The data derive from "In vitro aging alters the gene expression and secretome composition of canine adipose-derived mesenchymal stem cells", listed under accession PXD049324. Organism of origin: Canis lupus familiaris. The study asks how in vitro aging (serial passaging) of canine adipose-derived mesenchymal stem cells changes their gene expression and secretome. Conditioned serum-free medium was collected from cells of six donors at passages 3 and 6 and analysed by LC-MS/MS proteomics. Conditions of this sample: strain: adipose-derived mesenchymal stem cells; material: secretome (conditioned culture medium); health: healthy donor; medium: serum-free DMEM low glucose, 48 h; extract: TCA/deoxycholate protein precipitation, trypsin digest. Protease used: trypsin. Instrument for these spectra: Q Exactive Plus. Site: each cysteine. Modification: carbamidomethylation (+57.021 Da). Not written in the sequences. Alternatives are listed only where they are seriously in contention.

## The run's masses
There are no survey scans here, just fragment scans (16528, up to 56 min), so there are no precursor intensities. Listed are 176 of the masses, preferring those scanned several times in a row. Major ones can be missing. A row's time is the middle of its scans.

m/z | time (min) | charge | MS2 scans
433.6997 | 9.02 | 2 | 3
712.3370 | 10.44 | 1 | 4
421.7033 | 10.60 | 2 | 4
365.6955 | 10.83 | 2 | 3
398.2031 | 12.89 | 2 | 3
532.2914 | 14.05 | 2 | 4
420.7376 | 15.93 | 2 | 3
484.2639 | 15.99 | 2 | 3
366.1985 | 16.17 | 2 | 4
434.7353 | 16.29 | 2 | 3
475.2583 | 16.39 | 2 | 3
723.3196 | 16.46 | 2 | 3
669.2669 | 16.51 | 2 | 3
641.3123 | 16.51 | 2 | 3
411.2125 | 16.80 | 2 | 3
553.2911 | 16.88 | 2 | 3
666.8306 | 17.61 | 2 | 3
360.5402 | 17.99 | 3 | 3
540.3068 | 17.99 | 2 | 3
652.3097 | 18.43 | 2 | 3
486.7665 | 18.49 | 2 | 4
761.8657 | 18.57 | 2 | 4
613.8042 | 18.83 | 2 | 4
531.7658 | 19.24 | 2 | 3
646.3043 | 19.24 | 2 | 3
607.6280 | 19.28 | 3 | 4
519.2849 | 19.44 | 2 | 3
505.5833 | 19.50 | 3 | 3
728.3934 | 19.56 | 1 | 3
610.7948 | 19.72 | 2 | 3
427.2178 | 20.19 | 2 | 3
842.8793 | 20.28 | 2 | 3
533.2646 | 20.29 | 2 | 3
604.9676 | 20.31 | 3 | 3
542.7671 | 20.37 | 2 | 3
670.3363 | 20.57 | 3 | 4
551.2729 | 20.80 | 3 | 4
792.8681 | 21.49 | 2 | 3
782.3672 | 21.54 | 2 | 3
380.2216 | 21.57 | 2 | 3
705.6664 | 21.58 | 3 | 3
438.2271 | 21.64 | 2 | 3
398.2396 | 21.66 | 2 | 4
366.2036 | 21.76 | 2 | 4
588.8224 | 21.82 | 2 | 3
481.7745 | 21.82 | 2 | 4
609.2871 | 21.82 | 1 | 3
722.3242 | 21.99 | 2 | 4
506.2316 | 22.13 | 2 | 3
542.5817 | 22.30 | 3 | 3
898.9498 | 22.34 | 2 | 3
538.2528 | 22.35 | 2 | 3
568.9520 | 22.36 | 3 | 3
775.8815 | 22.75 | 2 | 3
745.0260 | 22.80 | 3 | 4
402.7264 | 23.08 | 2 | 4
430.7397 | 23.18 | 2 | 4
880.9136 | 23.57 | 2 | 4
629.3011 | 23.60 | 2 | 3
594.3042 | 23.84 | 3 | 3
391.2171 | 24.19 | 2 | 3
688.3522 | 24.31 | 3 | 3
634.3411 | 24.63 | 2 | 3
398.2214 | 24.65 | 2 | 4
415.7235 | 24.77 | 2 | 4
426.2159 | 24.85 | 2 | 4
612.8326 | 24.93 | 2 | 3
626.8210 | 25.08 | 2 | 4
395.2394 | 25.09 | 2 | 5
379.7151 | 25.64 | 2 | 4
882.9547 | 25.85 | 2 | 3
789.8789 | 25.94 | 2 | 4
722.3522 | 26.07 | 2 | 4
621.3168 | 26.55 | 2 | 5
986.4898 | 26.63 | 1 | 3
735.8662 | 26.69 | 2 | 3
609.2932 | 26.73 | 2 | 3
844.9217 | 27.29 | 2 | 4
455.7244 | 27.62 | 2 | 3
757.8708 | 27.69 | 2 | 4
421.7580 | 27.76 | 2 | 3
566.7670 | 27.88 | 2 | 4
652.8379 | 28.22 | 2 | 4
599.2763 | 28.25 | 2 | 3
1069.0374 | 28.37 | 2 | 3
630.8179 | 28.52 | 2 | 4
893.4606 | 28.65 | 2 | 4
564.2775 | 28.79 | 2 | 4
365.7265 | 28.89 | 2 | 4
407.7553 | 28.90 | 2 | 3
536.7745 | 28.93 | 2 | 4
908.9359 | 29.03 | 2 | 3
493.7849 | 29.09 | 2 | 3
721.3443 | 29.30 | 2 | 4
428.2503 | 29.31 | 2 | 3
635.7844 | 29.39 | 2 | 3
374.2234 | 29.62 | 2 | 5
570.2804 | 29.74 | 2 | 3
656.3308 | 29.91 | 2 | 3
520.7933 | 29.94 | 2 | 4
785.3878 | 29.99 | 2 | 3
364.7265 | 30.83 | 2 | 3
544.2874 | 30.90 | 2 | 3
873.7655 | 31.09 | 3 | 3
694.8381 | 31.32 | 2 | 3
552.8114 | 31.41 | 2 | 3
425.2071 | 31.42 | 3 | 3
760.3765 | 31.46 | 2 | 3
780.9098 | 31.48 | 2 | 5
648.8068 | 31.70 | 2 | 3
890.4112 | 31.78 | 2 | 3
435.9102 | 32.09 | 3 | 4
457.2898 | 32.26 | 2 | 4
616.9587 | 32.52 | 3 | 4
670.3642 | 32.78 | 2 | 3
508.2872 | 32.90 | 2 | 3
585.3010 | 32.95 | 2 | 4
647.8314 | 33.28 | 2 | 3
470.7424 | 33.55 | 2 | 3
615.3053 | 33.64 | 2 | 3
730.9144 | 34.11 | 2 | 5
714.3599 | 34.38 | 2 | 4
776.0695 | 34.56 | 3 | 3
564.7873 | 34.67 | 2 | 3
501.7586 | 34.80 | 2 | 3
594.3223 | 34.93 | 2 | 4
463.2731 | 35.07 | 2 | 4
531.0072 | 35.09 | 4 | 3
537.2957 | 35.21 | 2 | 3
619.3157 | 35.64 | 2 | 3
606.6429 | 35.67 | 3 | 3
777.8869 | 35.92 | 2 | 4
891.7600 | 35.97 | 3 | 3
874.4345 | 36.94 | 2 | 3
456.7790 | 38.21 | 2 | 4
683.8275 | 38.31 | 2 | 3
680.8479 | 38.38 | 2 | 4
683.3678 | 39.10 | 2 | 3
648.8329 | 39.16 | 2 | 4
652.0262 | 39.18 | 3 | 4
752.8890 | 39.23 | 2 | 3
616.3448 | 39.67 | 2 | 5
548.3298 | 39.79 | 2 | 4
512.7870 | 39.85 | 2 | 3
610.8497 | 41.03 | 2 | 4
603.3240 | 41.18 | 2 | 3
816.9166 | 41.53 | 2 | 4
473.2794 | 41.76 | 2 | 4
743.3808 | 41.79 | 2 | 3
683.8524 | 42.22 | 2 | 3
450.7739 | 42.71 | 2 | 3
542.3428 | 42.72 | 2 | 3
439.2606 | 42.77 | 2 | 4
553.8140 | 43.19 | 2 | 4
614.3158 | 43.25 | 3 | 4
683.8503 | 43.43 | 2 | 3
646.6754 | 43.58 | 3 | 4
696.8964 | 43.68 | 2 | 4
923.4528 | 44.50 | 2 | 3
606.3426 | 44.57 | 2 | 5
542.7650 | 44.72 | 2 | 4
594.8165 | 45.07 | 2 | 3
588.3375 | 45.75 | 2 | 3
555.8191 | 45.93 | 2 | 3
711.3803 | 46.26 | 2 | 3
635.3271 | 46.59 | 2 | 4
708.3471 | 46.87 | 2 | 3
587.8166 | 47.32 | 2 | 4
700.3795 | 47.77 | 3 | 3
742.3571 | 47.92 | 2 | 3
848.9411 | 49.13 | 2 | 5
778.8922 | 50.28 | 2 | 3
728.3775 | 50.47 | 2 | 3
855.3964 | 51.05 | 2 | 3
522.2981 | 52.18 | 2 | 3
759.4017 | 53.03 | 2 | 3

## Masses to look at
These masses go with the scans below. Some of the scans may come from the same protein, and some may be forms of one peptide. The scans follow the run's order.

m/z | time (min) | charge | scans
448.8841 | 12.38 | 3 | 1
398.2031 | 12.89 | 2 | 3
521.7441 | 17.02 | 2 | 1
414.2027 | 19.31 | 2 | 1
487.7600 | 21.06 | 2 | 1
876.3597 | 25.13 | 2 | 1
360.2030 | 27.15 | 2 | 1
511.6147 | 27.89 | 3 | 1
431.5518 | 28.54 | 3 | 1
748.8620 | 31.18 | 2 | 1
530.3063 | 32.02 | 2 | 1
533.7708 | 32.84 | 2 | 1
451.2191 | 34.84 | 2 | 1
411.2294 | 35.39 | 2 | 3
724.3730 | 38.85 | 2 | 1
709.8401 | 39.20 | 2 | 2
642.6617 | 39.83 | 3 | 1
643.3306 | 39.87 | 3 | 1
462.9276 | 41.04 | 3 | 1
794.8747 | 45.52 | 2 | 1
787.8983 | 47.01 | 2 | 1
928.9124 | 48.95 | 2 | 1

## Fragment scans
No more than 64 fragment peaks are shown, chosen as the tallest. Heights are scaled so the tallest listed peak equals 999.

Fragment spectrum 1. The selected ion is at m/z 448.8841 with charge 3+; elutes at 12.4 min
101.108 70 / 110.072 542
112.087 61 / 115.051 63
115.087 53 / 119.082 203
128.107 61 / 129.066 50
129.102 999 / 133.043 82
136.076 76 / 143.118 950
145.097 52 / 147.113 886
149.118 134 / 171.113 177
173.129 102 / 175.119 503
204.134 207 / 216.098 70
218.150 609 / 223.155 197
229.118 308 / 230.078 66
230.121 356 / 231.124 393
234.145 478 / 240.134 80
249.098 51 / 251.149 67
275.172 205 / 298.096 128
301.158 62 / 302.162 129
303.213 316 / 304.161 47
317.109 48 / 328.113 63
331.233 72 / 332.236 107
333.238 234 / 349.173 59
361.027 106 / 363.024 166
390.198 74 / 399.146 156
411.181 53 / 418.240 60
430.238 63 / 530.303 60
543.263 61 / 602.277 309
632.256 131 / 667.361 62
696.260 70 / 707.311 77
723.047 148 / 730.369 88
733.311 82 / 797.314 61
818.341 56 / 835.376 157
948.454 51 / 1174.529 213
Leading candidate: AVGGDSQKPDDAGK
Match confidence: almost certain
Lower-ranked matches: -
From: A kinase-anchoring proteins AKAP-5 and AKAP-12 calmodulin (CaM)-binding domain-containing protein (A0A8C0MW20)
Fragment ions:
101.11  imm. K
129.10  y1-H2O
143.12  a2
147.11  y1
171.11  b2
204.13  y2
230.08  GGD internal
275.17  y3
317.11  GGDS internal
328.11  PDD internal
390.20  y4
602.28  y6
730.37  y7
1174.53  y12
Further peaks fit a co-eluting peptide: TCHIQECDKR/3 at m/z 449.54, with y1 175.12, y2 303.21, b3 399.15, y3 418.24, y5 707.31, y6 835.38, y7 948.45

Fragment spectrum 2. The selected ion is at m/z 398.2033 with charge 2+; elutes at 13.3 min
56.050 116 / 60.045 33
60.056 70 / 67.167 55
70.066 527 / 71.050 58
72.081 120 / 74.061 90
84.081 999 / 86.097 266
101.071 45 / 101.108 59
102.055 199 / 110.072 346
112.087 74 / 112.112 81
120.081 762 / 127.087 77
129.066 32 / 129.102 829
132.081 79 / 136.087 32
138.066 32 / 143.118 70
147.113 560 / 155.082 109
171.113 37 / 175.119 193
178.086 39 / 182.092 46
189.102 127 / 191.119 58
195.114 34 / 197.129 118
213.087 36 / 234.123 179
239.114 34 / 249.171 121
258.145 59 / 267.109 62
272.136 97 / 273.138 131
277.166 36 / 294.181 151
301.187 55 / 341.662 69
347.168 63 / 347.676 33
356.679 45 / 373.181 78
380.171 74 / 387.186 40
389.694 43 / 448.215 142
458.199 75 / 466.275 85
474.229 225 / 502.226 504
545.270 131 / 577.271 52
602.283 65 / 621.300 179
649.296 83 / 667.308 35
Leading candidate: KFNGDSK
Match confidence: less likely
Lower-ranked matches: LYATDGR (less likely)
From: Serine/threonine-protein kinase RIO3 (RIOK3, A0A8C0PJU6), if the peptide is right
Fragment ions, assuming the first:
60.05  imm. S
84.08  imm. K-NH3
101.11  a1
120.08  imm. F
129.10  y1-H2O
147.11  y1
373.18  b3-NH3
389.69  prec-NH3^2
502.23  y5-H2O
621.30  a6
649.30  b6
667.31  y6

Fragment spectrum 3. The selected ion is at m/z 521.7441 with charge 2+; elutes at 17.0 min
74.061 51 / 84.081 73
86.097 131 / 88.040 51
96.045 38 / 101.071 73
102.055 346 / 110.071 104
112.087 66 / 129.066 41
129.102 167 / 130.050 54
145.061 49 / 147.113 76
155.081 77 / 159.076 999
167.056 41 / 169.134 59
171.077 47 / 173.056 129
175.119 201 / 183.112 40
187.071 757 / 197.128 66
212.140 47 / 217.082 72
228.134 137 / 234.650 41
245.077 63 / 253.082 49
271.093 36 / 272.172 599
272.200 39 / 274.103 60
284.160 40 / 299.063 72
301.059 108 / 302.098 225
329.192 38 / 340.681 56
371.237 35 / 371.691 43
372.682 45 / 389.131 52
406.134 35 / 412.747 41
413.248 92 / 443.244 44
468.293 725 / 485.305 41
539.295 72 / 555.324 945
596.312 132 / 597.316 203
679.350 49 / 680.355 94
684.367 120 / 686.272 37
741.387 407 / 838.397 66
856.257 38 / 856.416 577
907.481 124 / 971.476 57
Leading candidate: GEDGESPVPR
Match confidence: almost certain
Lower-ranked matches: -
From: Dickkopf-related protein 3 (DKK3, A0A8P0NAE2)
Fragment ions:
88.04  imm. D
102.06  imm. E
112.09  imm. R-NH3
145.06  DG-CO internal
159.08  a2
169.13  PV-CO internal
173.06  DG internal
175.12  y1
187.07  b2
197.13  PV internal
217.08  ES internal
245.08  ED internal
272.17  y2
274.10  a3
284.16  SPV internal
302.10  b3
371.24  y3
389.13  DGES internal
468.29  y4
555.32  y5
684.37  y6
741.39  y7
838.40  y8-H2O
856.42  y8

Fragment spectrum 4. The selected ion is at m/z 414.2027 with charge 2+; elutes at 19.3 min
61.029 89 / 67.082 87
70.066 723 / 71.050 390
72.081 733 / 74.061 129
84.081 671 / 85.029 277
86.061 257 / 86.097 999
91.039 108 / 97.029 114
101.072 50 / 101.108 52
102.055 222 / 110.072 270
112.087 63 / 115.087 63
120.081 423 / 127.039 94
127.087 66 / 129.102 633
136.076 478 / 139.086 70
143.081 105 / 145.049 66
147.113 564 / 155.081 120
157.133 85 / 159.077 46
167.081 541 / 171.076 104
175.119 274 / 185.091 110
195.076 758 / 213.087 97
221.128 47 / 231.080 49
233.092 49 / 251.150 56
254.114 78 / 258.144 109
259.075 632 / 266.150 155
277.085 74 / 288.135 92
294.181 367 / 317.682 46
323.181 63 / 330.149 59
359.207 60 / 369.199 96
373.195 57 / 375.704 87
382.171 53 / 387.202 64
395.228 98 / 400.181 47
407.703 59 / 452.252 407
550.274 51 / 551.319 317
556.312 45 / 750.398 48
Leading candidate: EM(+15.99)VGTFK
Match confidence: almost certain
Lower-ranked matches: -
From: Branched-chain-amino-acid aminotransferase (BCAT1, A0A8C0RPA1)
Fragment ions:
72.08  imm. V
74.06  imm. T
84.08  imm. K-NH3
101.11  imm. K
102.06  a1
120.08  imm. F
129.10  y1-H2O
147.11  y1
213.09  b2-CH4SO
258.14  VGT internal
259.08  b2-H2O
277.09  b2
294.18  y2
395.23  y3
452.25  y4
551.32  y5

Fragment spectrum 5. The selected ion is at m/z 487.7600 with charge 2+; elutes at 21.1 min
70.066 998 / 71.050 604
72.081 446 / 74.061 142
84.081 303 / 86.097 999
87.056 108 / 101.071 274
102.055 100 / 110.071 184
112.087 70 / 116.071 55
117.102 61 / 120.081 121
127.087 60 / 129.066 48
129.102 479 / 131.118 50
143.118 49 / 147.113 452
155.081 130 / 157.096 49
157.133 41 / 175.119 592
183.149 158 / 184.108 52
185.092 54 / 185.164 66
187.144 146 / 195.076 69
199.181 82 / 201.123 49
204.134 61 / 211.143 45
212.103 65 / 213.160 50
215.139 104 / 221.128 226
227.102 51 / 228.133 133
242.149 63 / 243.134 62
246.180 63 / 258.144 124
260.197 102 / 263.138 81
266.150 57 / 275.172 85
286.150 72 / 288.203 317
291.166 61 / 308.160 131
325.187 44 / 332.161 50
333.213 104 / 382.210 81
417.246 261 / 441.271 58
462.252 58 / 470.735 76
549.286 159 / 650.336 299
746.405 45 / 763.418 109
Leading candidate: NPLTSESVK
Match confidence: almost certain
Lower-ranked matches: -
From: Phosphopentomutase (PGM2, A0A8C0PRW0)
Fragment ions:
70.07  imm. P
72.08  imm. V
74.06  imm. T
84.08  imm. K-NH3
86.10  imm. L/I
87.06  a1
102.06  imm. E
129.10  y1-H2O
147.11  y1
183.15  PL-CO internal
184.11  a2
187.14  LT-CO internal
195.08  b2-NH3
211.14  PL internal
212.10  b2
215.14  LT internal
246.18  y2
308.16  b3-NH3
325.19  b3
333.21  y3
382.21  y7^2
462.25  y4
549.29  y5
650.34  y6
763.42  y7

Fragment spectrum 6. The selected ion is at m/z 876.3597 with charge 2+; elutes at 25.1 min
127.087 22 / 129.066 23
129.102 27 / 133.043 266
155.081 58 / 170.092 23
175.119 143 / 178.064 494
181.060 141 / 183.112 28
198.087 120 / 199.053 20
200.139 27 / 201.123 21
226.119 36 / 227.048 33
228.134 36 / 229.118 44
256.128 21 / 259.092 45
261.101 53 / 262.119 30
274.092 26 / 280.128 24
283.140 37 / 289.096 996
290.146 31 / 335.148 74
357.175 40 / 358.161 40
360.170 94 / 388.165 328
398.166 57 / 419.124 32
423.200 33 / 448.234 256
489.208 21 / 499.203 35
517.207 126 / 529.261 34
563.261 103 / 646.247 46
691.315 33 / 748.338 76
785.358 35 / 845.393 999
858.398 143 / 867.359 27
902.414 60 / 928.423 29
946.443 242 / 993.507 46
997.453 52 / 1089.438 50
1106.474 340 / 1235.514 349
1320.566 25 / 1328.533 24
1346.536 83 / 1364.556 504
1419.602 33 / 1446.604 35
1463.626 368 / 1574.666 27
Leading candidate: CQVEECTPGQDLCR
Match confidence: almost certain
Lower-ranked matches: -
From: Urokinase plasminogen activator surface receptor (LOC119876004, A0A8P0SAA6)
Fragment ions:
127.09  PG-CO internal
133.04  a1
155.08  PG internal
175.12  y1
200.14  QV-CO internal
201.12  VE-CO internal
228.13  QV internal
229.12  VE internal
256.13  TPG internal
259.09  EE internal
261.10  a2
283.14  PGQ internal
289.10  b2
335.15  y2
357.18  QVE internal
358.16  VEE internal
360.17  a3
388.17  b3
398.17  PGQD internal
419.12  EEC internal
423.20  y7^2
448.23  y3
489.21  a4
517.21  b4
563.26  y4
646.25  b5
691.32  y5
748.34  y6
845.39  y7
867.36  prec-H2O^2
928.42  y8-H2O
946.44  y8
1089.44  y9-NH3
1106.47  y9
1235.51  y10
1346.54  y11-H2O
1364.56  y11
1446.60  y12-NH3
1463.63  y12
1574.67  y13-NH3

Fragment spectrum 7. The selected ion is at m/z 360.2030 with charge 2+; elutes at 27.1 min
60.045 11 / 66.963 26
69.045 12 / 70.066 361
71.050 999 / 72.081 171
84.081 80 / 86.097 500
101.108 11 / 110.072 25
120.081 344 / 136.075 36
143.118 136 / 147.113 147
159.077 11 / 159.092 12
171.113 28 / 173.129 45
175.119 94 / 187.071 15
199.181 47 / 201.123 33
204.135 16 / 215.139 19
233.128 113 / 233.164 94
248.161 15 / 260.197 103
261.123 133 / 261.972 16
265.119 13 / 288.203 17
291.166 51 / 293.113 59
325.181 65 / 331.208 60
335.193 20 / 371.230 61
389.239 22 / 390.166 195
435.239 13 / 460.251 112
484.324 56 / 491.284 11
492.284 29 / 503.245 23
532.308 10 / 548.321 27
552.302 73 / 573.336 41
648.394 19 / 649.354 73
Leading candidate: unknown

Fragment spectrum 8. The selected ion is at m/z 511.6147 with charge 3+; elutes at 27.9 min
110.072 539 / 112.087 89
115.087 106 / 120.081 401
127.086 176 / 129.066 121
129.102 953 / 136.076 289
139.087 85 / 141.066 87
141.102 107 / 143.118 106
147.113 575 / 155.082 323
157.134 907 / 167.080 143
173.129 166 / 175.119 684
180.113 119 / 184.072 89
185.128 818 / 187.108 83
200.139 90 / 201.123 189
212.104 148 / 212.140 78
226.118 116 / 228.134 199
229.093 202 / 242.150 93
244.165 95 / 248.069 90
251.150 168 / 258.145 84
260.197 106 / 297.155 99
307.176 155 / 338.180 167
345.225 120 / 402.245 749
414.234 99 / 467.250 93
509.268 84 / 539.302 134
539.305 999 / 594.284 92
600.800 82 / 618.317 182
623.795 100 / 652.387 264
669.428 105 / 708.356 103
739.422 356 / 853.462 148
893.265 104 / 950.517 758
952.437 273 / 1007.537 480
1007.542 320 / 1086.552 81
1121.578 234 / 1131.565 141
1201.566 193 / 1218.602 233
Leading candidate: LAINNGPNSLHGGIR
Match confidence: almost certain
Lower-ranked matches: -
From: Galactose mutarotase (GALM, A0A8I3S2B9)
Fragment ions:
110.07  imm. H
112.09  imm. R-NH3
127.09  GP-CO internal
155.08  GP internal
157.13  a2
173.13  SL-CO internal
175.12  y1
185.13  b2
200.14  IN-CO internal
201.12  SL internal
212.10  PN internal
228.13  IN internal
229.09  NN internal
251.15  LH internal
338.18  SLH internal
345.23  y3
402.25  y4
467.25  y9-NH3^2
509.27  b5-NH3
539.31  y5
618.32  y12^2
652.39  y6
739.42  y7
853.46  y8
950.52  y9
1007.54  y10
1121.58  y11
1218.60  y12-NH3

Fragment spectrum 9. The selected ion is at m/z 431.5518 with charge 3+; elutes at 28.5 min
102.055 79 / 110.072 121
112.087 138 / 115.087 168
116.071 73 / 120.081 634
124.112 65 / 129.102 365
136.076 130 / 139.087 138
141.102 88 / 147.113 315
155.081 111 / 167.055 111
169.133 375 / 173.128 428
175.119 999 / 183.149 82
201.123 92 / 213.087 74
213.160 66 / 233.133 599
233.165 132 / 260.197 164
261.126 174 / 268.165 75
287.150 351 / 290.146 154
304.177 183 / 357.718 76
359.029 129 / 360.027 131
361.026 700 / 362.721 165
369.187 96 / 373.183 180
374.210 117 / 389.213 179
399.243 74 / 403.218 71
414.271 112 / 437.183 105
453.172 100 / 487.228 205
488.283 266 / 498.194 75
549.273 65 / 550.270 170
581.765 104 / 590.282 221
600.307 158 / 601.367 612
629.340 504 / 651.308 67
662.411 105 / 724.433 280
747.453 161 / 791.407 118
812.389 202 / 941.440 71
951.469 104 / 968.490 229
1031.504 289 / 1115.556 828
Leading candidate: LFRPDLNM(+15.99)DR
Match confidence: almost certain
Lower-ranked matches: -
From: Branched-chain-amino-acid aminotransferase (BCAT1, A0A8C0RPA1)
Fragment ions:
112.09  imm. R-NH3
120.08  imm. F
175.12  y1
233.17  a2
290.15  y2
369.19  RPD internal
373.18  y3-CH4SO
437.18  y3
487.23  y4-CH4SO
581.77  y9-NH3^2
590.28  y9^2
600.31  y5-CH4SO
629.34  b5
812.39  y7-CH4SO
968.49  y8-CH4SO
1115.56  y9-CH4SO

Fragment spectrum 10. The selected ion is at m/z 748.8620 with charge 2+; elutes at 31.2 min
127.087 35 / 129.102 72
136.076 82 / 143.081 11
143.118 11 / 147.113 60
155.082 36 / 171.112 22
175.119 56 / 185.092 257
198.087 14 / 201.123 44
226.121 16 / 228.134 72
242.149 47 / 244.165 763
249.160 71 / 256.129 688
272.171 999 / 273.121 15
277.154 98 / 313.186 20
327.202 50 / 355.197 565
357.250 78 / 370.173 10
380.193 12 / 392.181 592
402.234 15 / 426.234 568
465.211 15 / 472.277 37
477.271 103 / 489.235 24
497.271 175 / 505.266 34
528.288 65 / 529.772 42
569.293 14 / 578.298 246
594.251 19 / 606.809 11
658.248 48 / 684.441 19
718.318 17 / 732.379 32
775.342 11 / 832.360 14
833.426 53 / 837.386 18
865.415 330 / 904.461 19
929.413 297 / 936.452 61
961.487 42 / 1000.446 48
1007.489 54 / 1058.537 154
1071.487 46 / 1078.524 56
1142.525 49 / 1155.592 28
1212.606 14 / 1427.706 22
Leading candidate: (+42.01)-AAAVAAAPGGPSM(+15.99)DPR
Match confidence: almost certain
Lower-ranked matches: -
From: Phosphopentomutase (PGM2, A0A8C0PRW0)
Fragment ions:
127.09  PG-CO internal
143.08  AA internal
143.12  AV-CO internal
155.08  PG internal
171.11  AV internal
175.12  y1
185.09  b2
228.13  a3
242.15  AAV internal
256.13  b3
272.17  y2
313.19  AAVA internal
327.20  a4
355.20  b4
370.17  y3-NH3
426.23  b5
465.21  y9^2
497.27  b6
718.32  y6
775.34  y7
832.36  y8
865.42  y9-CH4SO
929.41  y9
936.45  y10-CH4SO
1000.45  y10
1007.49  y11-CH4SO
1071.49  y11
1078.52  y12-CH4SO
1142.53  y12

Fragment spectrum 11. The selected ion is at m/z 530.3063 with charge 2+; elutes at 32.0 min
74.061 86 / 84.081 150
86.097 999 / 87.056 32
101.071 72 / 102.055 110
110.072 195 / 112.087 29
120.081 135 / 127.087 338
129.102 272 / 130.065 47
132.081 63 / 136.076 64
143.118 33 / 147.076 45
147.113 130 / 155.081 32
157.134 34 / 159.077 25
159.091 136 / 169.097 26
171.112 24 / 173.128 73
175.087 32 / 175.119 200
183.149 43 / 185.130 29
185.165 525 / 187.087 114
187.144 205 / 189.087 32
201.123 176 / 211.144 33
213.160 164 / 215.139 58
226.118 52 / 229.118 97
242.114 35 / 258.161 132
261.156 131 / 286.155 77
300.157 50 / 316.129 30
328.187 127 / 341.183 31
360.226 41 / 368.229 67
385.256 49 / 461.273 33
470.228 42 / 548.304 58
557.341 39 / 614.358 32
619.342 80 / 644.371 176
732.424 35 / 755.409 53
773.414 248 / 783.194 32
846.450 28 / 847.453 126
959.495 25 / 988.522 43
Leading candidate: VLDIASTVNK
Match confidence: almost certain
Lower-ranked matches: -
From: Beta-hexosaminidase subunit beta (A0A8C0RZL9)
Fragment ions:
74.06  imm. T
84.08  imm. K-NH3
86.10  imm. L/I
87.06  imm. N
129.10  y1-H2O
147.11  y1
185.17  a2
213.16  b2
261.16  y2
300.16  DIA internal
328.19  b3
360.23  y3
461.27  y4
548.30  y5
619.34  y6
732.42  y7
847.45  y8
Further peaks fit a co-eluting peptide: VWESATPLR/2 at m/z 529.79, with y1 175.12, b2 286.16, y3 385.26, y5 557.34, y6 644.37, y7 773.41, y8 959.50

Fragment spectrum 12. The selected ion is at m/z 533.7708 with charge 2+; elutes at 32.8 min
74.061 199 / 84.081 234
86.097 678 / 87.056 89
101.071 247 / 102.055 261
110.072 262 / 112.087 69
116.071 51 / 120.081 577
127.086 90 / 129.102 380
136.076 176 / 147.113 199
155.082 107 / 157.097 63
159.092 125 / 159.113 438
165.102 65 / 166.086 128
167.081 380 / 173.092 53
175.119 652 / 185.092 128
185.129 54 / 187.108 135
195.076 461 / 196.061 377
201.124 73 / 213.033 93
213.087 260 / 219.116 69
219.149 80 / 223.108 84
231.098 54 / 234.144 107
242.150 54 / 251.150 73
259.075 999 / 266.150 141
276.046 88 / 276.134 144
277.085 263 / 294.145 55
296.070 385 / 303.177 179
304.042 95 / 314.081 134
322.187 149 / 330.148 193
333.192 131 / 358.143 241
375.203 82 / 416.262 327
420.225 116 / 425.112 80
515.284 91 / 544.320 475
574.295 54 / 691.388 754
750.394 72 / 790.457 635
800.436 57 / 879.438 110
Leading candidate: EM(+15.99)VFQLQR
Match confidence: almost certain
Lower-ranked matches: -
From: Stanniocalcin-2 (STC2, A0A8C0RUF6)
Fragment ions:
86.10  imm. L/I
101.07  imm. Q
102.06  a1
112.09  imm. R-NH3
120.08  imm. F
175.12  y1
213.09  b2-CH4SO
242.15  QL internal
259.08  b2-H2O
276.13  FQ internal
277.09  b2
303.18  y2
358.14  b3-H2O
375.20  VFQ internal
416.26  y3
544.32  y4
691.39  y5
790.46  y6

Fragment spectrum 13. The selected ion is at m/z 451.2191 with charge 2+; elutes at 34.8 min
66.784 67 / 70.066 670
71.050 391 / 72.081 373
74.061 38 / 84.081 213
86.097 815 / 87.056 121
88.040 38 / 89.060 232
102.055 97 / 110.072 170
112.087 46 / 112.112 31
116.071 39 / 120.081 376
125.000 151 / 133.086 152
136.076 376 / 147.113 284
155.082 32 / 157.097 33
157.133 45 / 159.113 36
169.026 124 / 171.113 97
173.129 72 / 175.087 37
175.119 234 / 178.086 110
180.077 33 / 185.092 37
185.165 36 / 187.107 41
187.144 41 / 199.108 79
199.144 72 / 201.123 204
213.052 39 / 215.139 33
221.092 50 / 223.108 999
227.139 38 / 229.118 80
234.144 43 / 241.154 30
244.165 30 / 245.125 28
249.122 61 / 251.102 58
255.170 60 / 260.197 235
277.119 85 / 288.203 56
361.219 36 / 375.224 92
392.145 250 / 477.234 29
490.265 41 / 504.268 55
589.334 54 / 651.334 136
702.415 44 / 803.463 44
Leading candidate: SYFEDLK
Match confidence: almost certain
Lower-ranked matches: -
From: Phosphopentomutase (PGM2, A0A8C0PRW0)
Fragment ions:
84.08  imm. K-NH3
86.10  imm. L/I
88.04  imm. D
102.06  imm. E
120.08  imm. F
136.08  imm. Y
147.11  y1
223.11  a2
251.10  b2
260.20  y2
375.22  y3
392.15  FED internal
504.27  y4
651.33  y5

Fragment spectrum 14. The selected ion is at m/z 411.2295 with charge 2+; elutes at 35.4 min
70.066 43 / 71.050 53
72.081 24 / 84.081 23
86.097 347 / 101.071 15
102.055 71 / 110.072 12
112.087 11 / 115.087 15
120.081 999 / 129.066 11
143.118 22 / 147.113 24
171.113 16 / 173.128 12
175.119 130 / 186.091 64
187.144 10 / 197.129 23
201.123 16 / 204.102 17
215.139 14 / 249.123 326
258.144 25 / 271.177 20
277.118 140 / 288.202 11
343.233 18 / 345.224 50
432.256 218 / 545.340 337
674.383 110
Leading candidate: FEISGIR
Match confidence: almost certain
Lower-ranked matches: -
From: Phosphopentomutase (PGM2, A0A8C0PRW0)
Fragment ions:
86.10  imm. L/I
102.06  imm. E
112.09  imm. R-NH3
120.08  imm. F
143.12  GI-CO internal
171.11  GI internal
173.13  IS-CO internal
175.12  y1
201.12  IS internal
249.12  a2
258.14  ISG internal
271.18  y2-NH3
277.12  b2
288.20  y2
345.22  y3
432.26  y4
545.34  y5
674.38  y6

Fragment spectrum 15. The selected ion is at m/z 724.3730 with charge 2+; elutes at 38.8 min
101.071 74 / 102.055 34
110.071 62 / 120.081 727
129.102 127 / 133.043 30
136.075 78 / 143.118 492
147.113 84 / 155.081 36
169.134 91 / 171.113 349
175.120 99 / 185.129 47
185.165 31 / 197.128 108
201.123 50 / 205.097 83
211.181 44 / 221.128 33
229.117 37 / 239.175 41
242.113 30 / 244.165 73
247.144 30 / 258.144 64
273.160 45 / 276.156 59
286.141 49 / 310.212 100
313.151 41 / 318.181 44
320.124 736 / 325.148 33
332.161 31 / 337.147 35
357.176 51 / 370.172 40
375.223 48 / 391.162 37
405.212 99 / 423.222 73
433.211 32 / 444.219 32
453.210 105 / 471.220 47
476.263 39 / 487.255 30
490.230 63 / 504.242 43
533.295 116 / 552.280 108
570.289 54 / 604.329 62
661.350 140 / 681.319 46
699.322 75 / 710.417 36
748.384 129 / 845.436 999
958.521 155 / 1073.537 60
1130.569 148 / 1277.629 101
Leading candidate: AVFGDLPSGAGTVEK
Match confidence: almost certain
Lower-ranked matches: -
From: Galactose mutarotase (GALM, A0A8I3S2B9)
Fragment ions:
102.06  imm. E
120.08  imm. F
129.10  y1-H2O
143.12  a2
147.11  y1
171.11  b2
201.12  TV internal
205.10  FG internal
229.12  DL internal
242.11  PSG internal
247.14  VF internal
258.14  y2-H2O
276.16  y2
286.14  GDL internal
313.15  PSGA internal
318.18  b3
320.12  FGD internal
370.17  PSGAG internal
375.22  y3
423.22  y9^2
433.21  FGDL internal
471.22  PSGAGT internal
490.23  b5
533.30  y5
604.33  y6
661.35  y7
748.38  y8
845.44  y9
958.52  y10
1130.57  y12
1277.63  y13

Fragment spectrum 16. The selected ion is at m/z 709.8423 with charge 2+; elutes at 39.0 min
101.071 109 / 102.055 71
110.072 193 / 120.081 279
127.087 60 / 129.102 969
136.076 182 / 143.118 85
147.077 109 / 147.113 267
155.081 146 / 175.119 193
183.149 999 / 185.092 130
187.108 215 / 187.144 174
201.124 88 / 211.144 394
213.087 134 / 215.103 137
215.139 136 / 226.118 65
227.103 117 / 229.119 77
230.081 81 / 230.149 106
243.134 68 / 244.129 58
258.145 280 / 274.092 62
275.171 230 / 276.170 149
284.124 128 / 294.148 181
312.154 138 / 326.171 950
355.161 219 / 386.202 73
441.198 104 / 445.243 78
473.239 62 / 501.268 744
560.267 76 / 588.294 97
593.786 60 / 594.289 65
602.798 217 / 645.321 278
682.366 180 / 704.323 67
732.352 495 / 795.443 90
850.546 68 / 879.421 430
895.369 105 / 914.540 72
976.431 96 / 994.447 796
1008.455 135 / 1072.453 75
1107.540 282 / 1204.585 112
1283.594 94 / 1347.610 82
Leading candidate: VDPLDFSGSPEQK
Match confidence: almost certain
Lower-ranked matches: -
From: Beta-hexosaminidase subunit beta (A0A8C0RZL9)
Fragment ions:
101.07  imm. Q
102.06  imm. E
120.08  imm. F
129.10  y1-H2O
147.11  y1
183.15  PL-CO internal
185.09  SP internal
187.11  a2
201.12  LD-CO internal
211.14  PL internal
213.09  DP internal
215.10  b2
227.10  PE internal
229.12  LD internal
258.15  y2-NH3
275.17  y2
294.15  b3-H2O
312.15  b3
326.17  DPL internal
355.16  PEQ internal
386.20  y3-H2O
441.20  DPLD internal
473.24  PLDF internal
501.27  y4
588.29  y5
593.79  y11-H2O^2
594.29  y11-NH3^2
602.80  y11^2
645.32  y6
732.35  y7
879.42  y8
976.43  y9-H2O
994.45  y9
1107.54  y10
1204.59  y11

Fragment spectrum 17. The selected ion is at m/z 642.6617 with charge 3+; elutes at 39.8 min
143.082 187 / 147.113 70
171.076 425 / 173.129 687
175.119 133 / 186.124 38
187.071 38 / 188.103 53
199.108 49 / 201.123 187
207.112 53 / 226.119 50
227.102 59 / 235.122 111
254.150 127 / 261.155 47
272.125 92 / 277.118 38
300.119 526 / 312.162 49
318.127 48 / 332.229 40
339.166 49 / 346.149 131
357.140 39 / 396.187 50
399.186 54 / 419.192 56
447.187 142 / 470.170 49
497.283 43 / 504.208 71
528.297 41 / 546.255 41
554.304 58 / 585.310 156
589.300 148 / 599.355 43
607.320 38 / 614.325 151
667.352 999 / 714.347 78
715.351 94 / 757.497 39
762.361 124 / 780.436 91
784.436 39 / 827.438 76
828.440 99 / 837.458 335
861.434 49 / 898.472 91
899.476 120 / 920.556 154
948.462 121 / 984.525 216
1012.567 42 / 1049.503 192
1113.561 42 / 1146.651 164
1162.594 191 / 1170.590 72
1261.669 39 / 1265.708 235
Leading candidate: TVFSETVITSVGDEEGKK
Match confidence: almost certain
Lower-ranked matches: -
From: Dickkopf-related protein 3 (DKK3, A0A8P0NAE2)
Fragment ions:
147.11  y1
173.13  a2
201.12  b2
272.13  VGD internal
300.12  SET-H2O internal
318.13  SET internal
332.23  y3
546.26  b5-H2O
762.36  y7
861.43  y8
948.46  y9
1049.50  y10
1162.59  y11
1261.67  y12

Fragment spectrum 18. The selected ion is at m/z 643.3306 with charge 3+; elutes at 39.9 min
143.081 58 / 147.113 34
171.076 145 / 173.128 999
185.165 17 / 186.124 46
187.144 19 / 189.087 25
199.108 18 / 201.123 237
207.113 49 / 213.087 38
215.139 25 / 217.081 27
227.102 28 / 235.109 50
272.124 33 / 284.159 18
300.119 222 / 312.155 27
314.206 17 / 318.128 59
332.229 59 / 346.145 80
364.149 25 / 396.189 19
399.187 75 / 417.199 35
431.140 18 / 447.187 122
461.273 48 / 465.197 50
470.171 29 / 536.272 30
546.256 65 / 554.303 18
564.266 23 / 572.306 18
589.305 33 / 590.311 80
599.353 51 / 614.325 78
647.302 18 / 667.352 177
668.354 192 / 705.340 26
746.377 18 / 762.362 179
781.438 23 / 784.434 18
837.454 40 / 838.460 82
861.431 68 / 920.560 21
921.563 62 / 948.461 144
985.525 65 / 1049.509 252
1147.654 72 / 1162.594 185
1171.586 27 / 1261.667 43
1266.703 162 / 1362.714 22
Leading candidate: TVFSETVITSVGDEEGKK with an M+2 precursor
Match confidence: almost certain
Lower-ranked matches: -
From: Dickkopf-related protein 3 (DKK3, A0A8P0NAE2)
Fragment ions:
147.11  y1
171.08  TS-H2O internal
173.13  a2
186.12  GK internal
187.14  IT-CO internal
189.09  TS internal
201.12  b2
207.11  FS-CO internal
215.14  IT internal
217.08  SE internal
235.11  FS internal
272.12  VGD internal
300.12  SET-H2O internal
314.21  TVI internal
318.13  SET internal
332.23  y3
364.15  FSE internal
417.20  SETV internal
431.14  GDEE internal
461.27  y4
465.20  FSET internal
536.27  a5
546.26  b5-H2O
564.27  b5
572.31  y5-H2O
590.31  y5
647.30  b6-H2O
705.34  y6
746.38  y14^2
762.36  y7
861.43  y8
948.46  y9
1049.51  y10
1162.59  y11
1261.67  y12
1362.71  y13

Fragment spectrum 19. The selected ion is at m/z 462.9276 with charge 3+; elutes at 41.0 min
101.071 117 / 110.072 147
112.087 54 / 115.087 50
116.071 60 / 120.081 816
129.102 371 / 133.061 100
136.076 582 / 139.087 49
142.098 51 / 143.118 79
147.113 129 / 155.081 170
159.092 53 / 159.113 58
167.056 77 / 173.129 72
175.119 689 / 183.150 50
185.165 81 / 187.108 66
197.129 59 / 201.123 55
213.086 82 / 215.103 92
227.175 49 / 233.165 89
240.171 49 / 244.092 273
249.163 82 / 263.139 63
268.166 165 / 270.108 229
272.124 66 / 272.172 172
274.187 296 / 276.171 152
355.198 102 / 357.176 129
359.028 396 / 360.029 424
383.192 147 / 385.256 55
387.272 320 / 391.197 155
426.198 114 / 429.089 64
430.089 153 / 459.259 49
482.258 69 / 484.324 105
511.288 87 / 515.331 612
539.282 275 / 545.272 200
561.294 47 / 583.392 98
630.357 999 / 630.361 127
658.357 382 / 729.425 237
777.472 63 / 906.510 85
Leading candidate: FKDPGLVDQLVR
Match confidence: almost certain
Lower-ranked matches: -
From: Serine--tRNA ligase, cytoplasmic (SARS1, A0A8C0N0R0)
Fragment ions:
101.07  imm. Q
112.09  imm. R-NH3
120.08  imm. F
155.08  PG internal
175.12  y1
187.11  VD-CO internal
213.09  DP internal
215.10  VD internal
244.09  DQ internal
268.17  PGL internal
270.11  DPG internal
274.19  y2
276.17  b2
357.18  DQL internal
383.19  DPGL internal
387.27  y3
391.20  b3
482.26  PGLVD internal
515.33  y4
545.27  b5
630.36  y5
630.36  a6
658.36  b6
729.43  y6

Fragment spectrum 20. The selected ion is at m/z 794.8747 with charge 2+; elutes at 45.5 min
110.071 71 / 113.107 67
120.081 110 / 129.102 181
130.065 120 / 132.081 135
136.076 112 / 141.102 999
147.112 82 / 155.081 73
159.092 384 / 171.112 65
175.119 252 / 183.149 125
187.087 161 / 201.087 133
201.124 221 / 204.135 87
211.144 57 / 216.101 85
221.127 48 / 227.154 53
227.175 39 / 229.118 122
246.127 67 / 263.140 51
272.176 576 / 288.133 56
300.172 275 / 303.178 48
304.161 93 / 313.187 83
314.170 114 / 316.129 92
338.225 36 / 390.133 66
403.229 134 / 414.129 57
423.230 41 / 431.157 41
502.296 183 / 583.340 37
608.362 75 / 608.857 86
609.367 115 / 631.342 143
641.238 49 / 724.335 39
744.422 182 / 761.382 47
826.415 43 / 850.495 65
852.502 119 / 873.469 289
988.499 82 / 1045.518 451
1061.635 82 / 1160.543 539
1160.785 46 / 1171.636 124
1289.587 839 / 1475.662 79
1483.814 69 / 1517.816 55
Leading candidate: IWEDGDELEVVER
Match confidence: almost certain
Lower-ranked matches: -
From: Urokinase plasminogen activator surface receptor (LOC119876004, A0A8P0SAA6)
Fragment ions:
159.09  imm. W
175.12  y1
201.12  EV-CO internal
229.12  EV internal
272.18  a2
288.13  WE-CO internal
300.17  b2
304.16  y2
316.13  WE internal
403.23  y3
431.16  WED internal
502.30  y4
631.34  y5
744.42  y6
873.47  y7
988.50  y8
1045.52  y9
1160.54  y10
1289.59  y11
1475.66  y12

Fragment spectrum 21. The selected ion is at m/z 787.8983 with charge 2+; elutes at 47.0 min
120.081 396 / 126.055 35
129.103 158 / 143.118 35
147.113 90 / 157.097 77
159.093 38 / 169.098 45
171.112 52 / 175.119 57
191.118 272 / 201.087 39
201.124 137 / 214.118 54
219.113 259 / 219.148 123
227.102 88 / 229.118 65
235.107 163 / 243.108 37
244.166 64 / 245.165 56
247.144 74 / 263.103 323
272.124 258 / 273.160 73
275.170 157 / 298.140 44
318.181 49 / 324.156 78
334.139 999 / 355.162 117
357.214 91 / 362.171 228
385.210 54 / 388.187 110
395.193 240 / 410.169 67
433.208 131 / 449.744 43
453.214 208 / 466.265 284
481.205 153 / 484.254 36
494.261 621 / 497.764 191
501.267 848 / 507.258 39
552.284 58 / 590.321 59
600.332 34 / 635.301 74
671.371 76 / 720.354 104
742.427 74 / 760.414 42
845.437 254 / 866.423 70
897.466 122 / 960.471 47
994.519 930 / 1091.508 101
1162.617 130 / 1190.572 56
Leading candidate: AFDFVPPEAVPEQK with an M+1 precursor
Match confidence: almost certain
Lower-ranked matches: -
From: Phosphopentomutase (PGM2, A0A8C0PRW0)
Fragment ions:
120.08  imm. F
129.10  y1-H2O
143.12  AV-CO internal
147.11  y1
171.11  AV internal
191.12  a2
201.09  EA internal
219.11  b2
219.15  FV-CO internal
227.10  PE internal
235.11  FD-CO internal
247.14  FV internal
263.10  FD internal
275.17  y2
298.14  PEA internal
324.16  PPE internal
334.14  b3
355.16  PEQ internal
362.17  DFV internal
395.19  PPEA internal
410.17  FDF internal
453.21  a4
481.21  b4
494.26  PPEAV internal
497.76  y9^2
501.27  y4
600.33  y5
671.37  y6
897.47  y8
994.52  y9

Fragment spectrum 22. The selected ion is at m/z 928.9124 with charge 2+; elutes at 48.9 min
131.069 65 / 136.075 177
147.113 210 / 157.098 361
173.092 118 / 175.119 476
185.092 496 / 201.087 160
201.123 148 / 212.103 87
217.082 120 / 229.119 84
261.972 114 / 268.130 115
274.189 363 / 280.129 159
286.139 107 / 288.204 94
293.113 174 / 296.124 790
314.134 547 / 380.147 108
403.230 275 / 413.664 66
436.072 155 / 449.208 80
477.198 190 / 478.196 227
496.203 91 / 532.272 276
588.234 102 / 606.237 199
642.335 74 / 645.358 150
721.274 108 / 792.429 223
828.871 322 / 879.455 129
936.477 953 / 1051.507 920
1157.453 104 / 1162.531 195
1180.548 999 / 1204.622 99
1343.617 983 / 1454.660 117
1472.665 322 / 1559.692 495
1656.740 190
Leading candidate: EAPSEYEDGSFIEEVR
Match confidence: almost certain
Lower-ranked matches: -
From: Dickkopf-related protein 3 (DKK3, A0A8P0NAE2)
Fragment ions:
136.08  imm. Y
157.10  PS-CO internal
173.09  a2
175.12  y1
185.09  PS internal
201.09  b2
201.12  EV-CO internal
217.08  SE internal
229.12  EV internal
274.19  y2
280.13  b3-H2O
293.11  EY internal
296.12  PSE-H2O internal
314.13  PSE internal
380.15  SEY internal
403.23  y3
477.20  PSEY internal
496.20  b5-H2O
532.27  y4
606.24  PSEYE internal
645.36  y5
792.43  y6
828.87  y14^2
879.46  y7
936.48  y8
1051.51  y9
1162.53  y10-H2O
1180.55  y10
1343.62  y11
1454.66  y12-H2O
1472.67  y12
1559.69  y13
1656.74  y14

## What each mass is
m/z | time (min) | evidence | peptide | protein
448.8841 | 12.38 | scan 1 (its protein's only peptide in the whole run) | AVGGDSQKPDDAGK | A kinase-anchoring proteins AKAP-5 and AKAP-12 calmodulin (CaM)-binding domain-containing protein (A0A8C0MW20) (rests on one peptide)
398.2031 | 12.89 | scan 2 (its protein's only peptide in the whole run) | KFNGDSK (only a guess) | RIOK3, if the peptide is right (rests on one peptide)
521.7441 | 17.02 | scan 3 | GEDGESPVPR | DKK3
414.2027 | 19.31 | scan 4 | EM(+15.99)VGTFK | BCAT1
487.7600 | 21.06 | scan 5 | NPLTSESVK | PGM2
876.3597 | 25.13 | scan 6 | CQVEECTPGQDLCR | Urokinase plasminogen activator surface receptor (A0A8P0SAA6)
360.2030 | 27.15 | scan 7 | unknown | -
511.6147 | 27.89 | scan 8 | LAINNGPNSLHGGIR | GALM
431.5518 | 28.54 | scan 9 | LFRPDLNM(+15.99)DR | BCAT1
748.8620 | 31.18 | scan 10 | (+42.01)-AAAVAAAPGGPSM(+15.99)DPR | PGM2
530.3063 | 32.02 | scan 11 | VLDIASTVNK | Beta-hexosaminidase subunit beta (A0A8C0RZL9)
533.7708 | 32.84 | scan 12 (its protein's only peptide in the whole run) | EM(+15.99)VFQLQR | STC2 (rests on one peptide)
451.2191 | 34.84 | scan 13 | SYFEDLK | PGM2
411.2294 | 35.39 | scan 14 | FEISGIR | PGM2
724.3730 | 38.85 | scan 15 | AVFGDLPSGAGTVEK | GALM
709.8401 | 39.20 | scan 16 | VDPLDFSGSPEQK | Beta-hexosaminidase subunit beta (A0A8C0RZL9)
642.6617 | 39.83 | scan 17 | TVFSETVITSVGDEEGKK | DKK3
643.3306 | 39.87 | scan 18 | TVFSETVITSVGDEEGKK with an M+2 precursor | DKK3
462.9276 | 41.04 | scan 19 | FKDPGLVDQLVR | SARS1
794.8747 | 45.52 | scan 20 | IWEDGDELEVVER | Urokinase plasminogen activator surface receptor (A0A8P0SAA6)
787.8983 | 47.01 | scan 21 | AFDFVPPEAVPEQK with an M+1 precursor | PGM2
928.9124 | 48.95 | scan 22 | EAPSEYEDGSFIEEVR | DKK3

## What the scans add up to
- Scans 3, 17, 18 and 22: 3 peptides of Dickkopf-related protein 3 (DKK3, A0A8P0NAE2). These scans cover residues 187-204 and 354-379 of its 410 residues.
- Scans 4 and 9: 2 peptides of Branched-chain-amino-acid aminotransferase (BCAT1, A0A8C0RPA1). These scans cover residues 91-97 and 181-190 of its 476 residues.
- Scans 5, 10, 13, 14 and 21: 5 peptides of Phosphopentomutase (PGM2, A0A8C0PRW0). These scans cover residues 2-17, 31-39, 231-237, 272-285 and 516-522 of its 615 residues.
- Scans 6 and 20: 2 peptides of Urokinase plasminogen activator surface receptor (LOC119876004, A0A8P0SAA6). These scans cover residues 74-87 and 93-105 of its 374 residues.
- Scans 8 and 15: 2 peptides of Galactose mutarotase (GALM, A0A8I3S2B9). These scans cover residues 7-21 and 97-111 of its 388 residues.
- Scans 11 and 16: 2 peptides of Beta-hexosaminidase subunit beta (A0A8C0RZL9). These scans cover residues 562-571 and 637-649 of its 724 residues.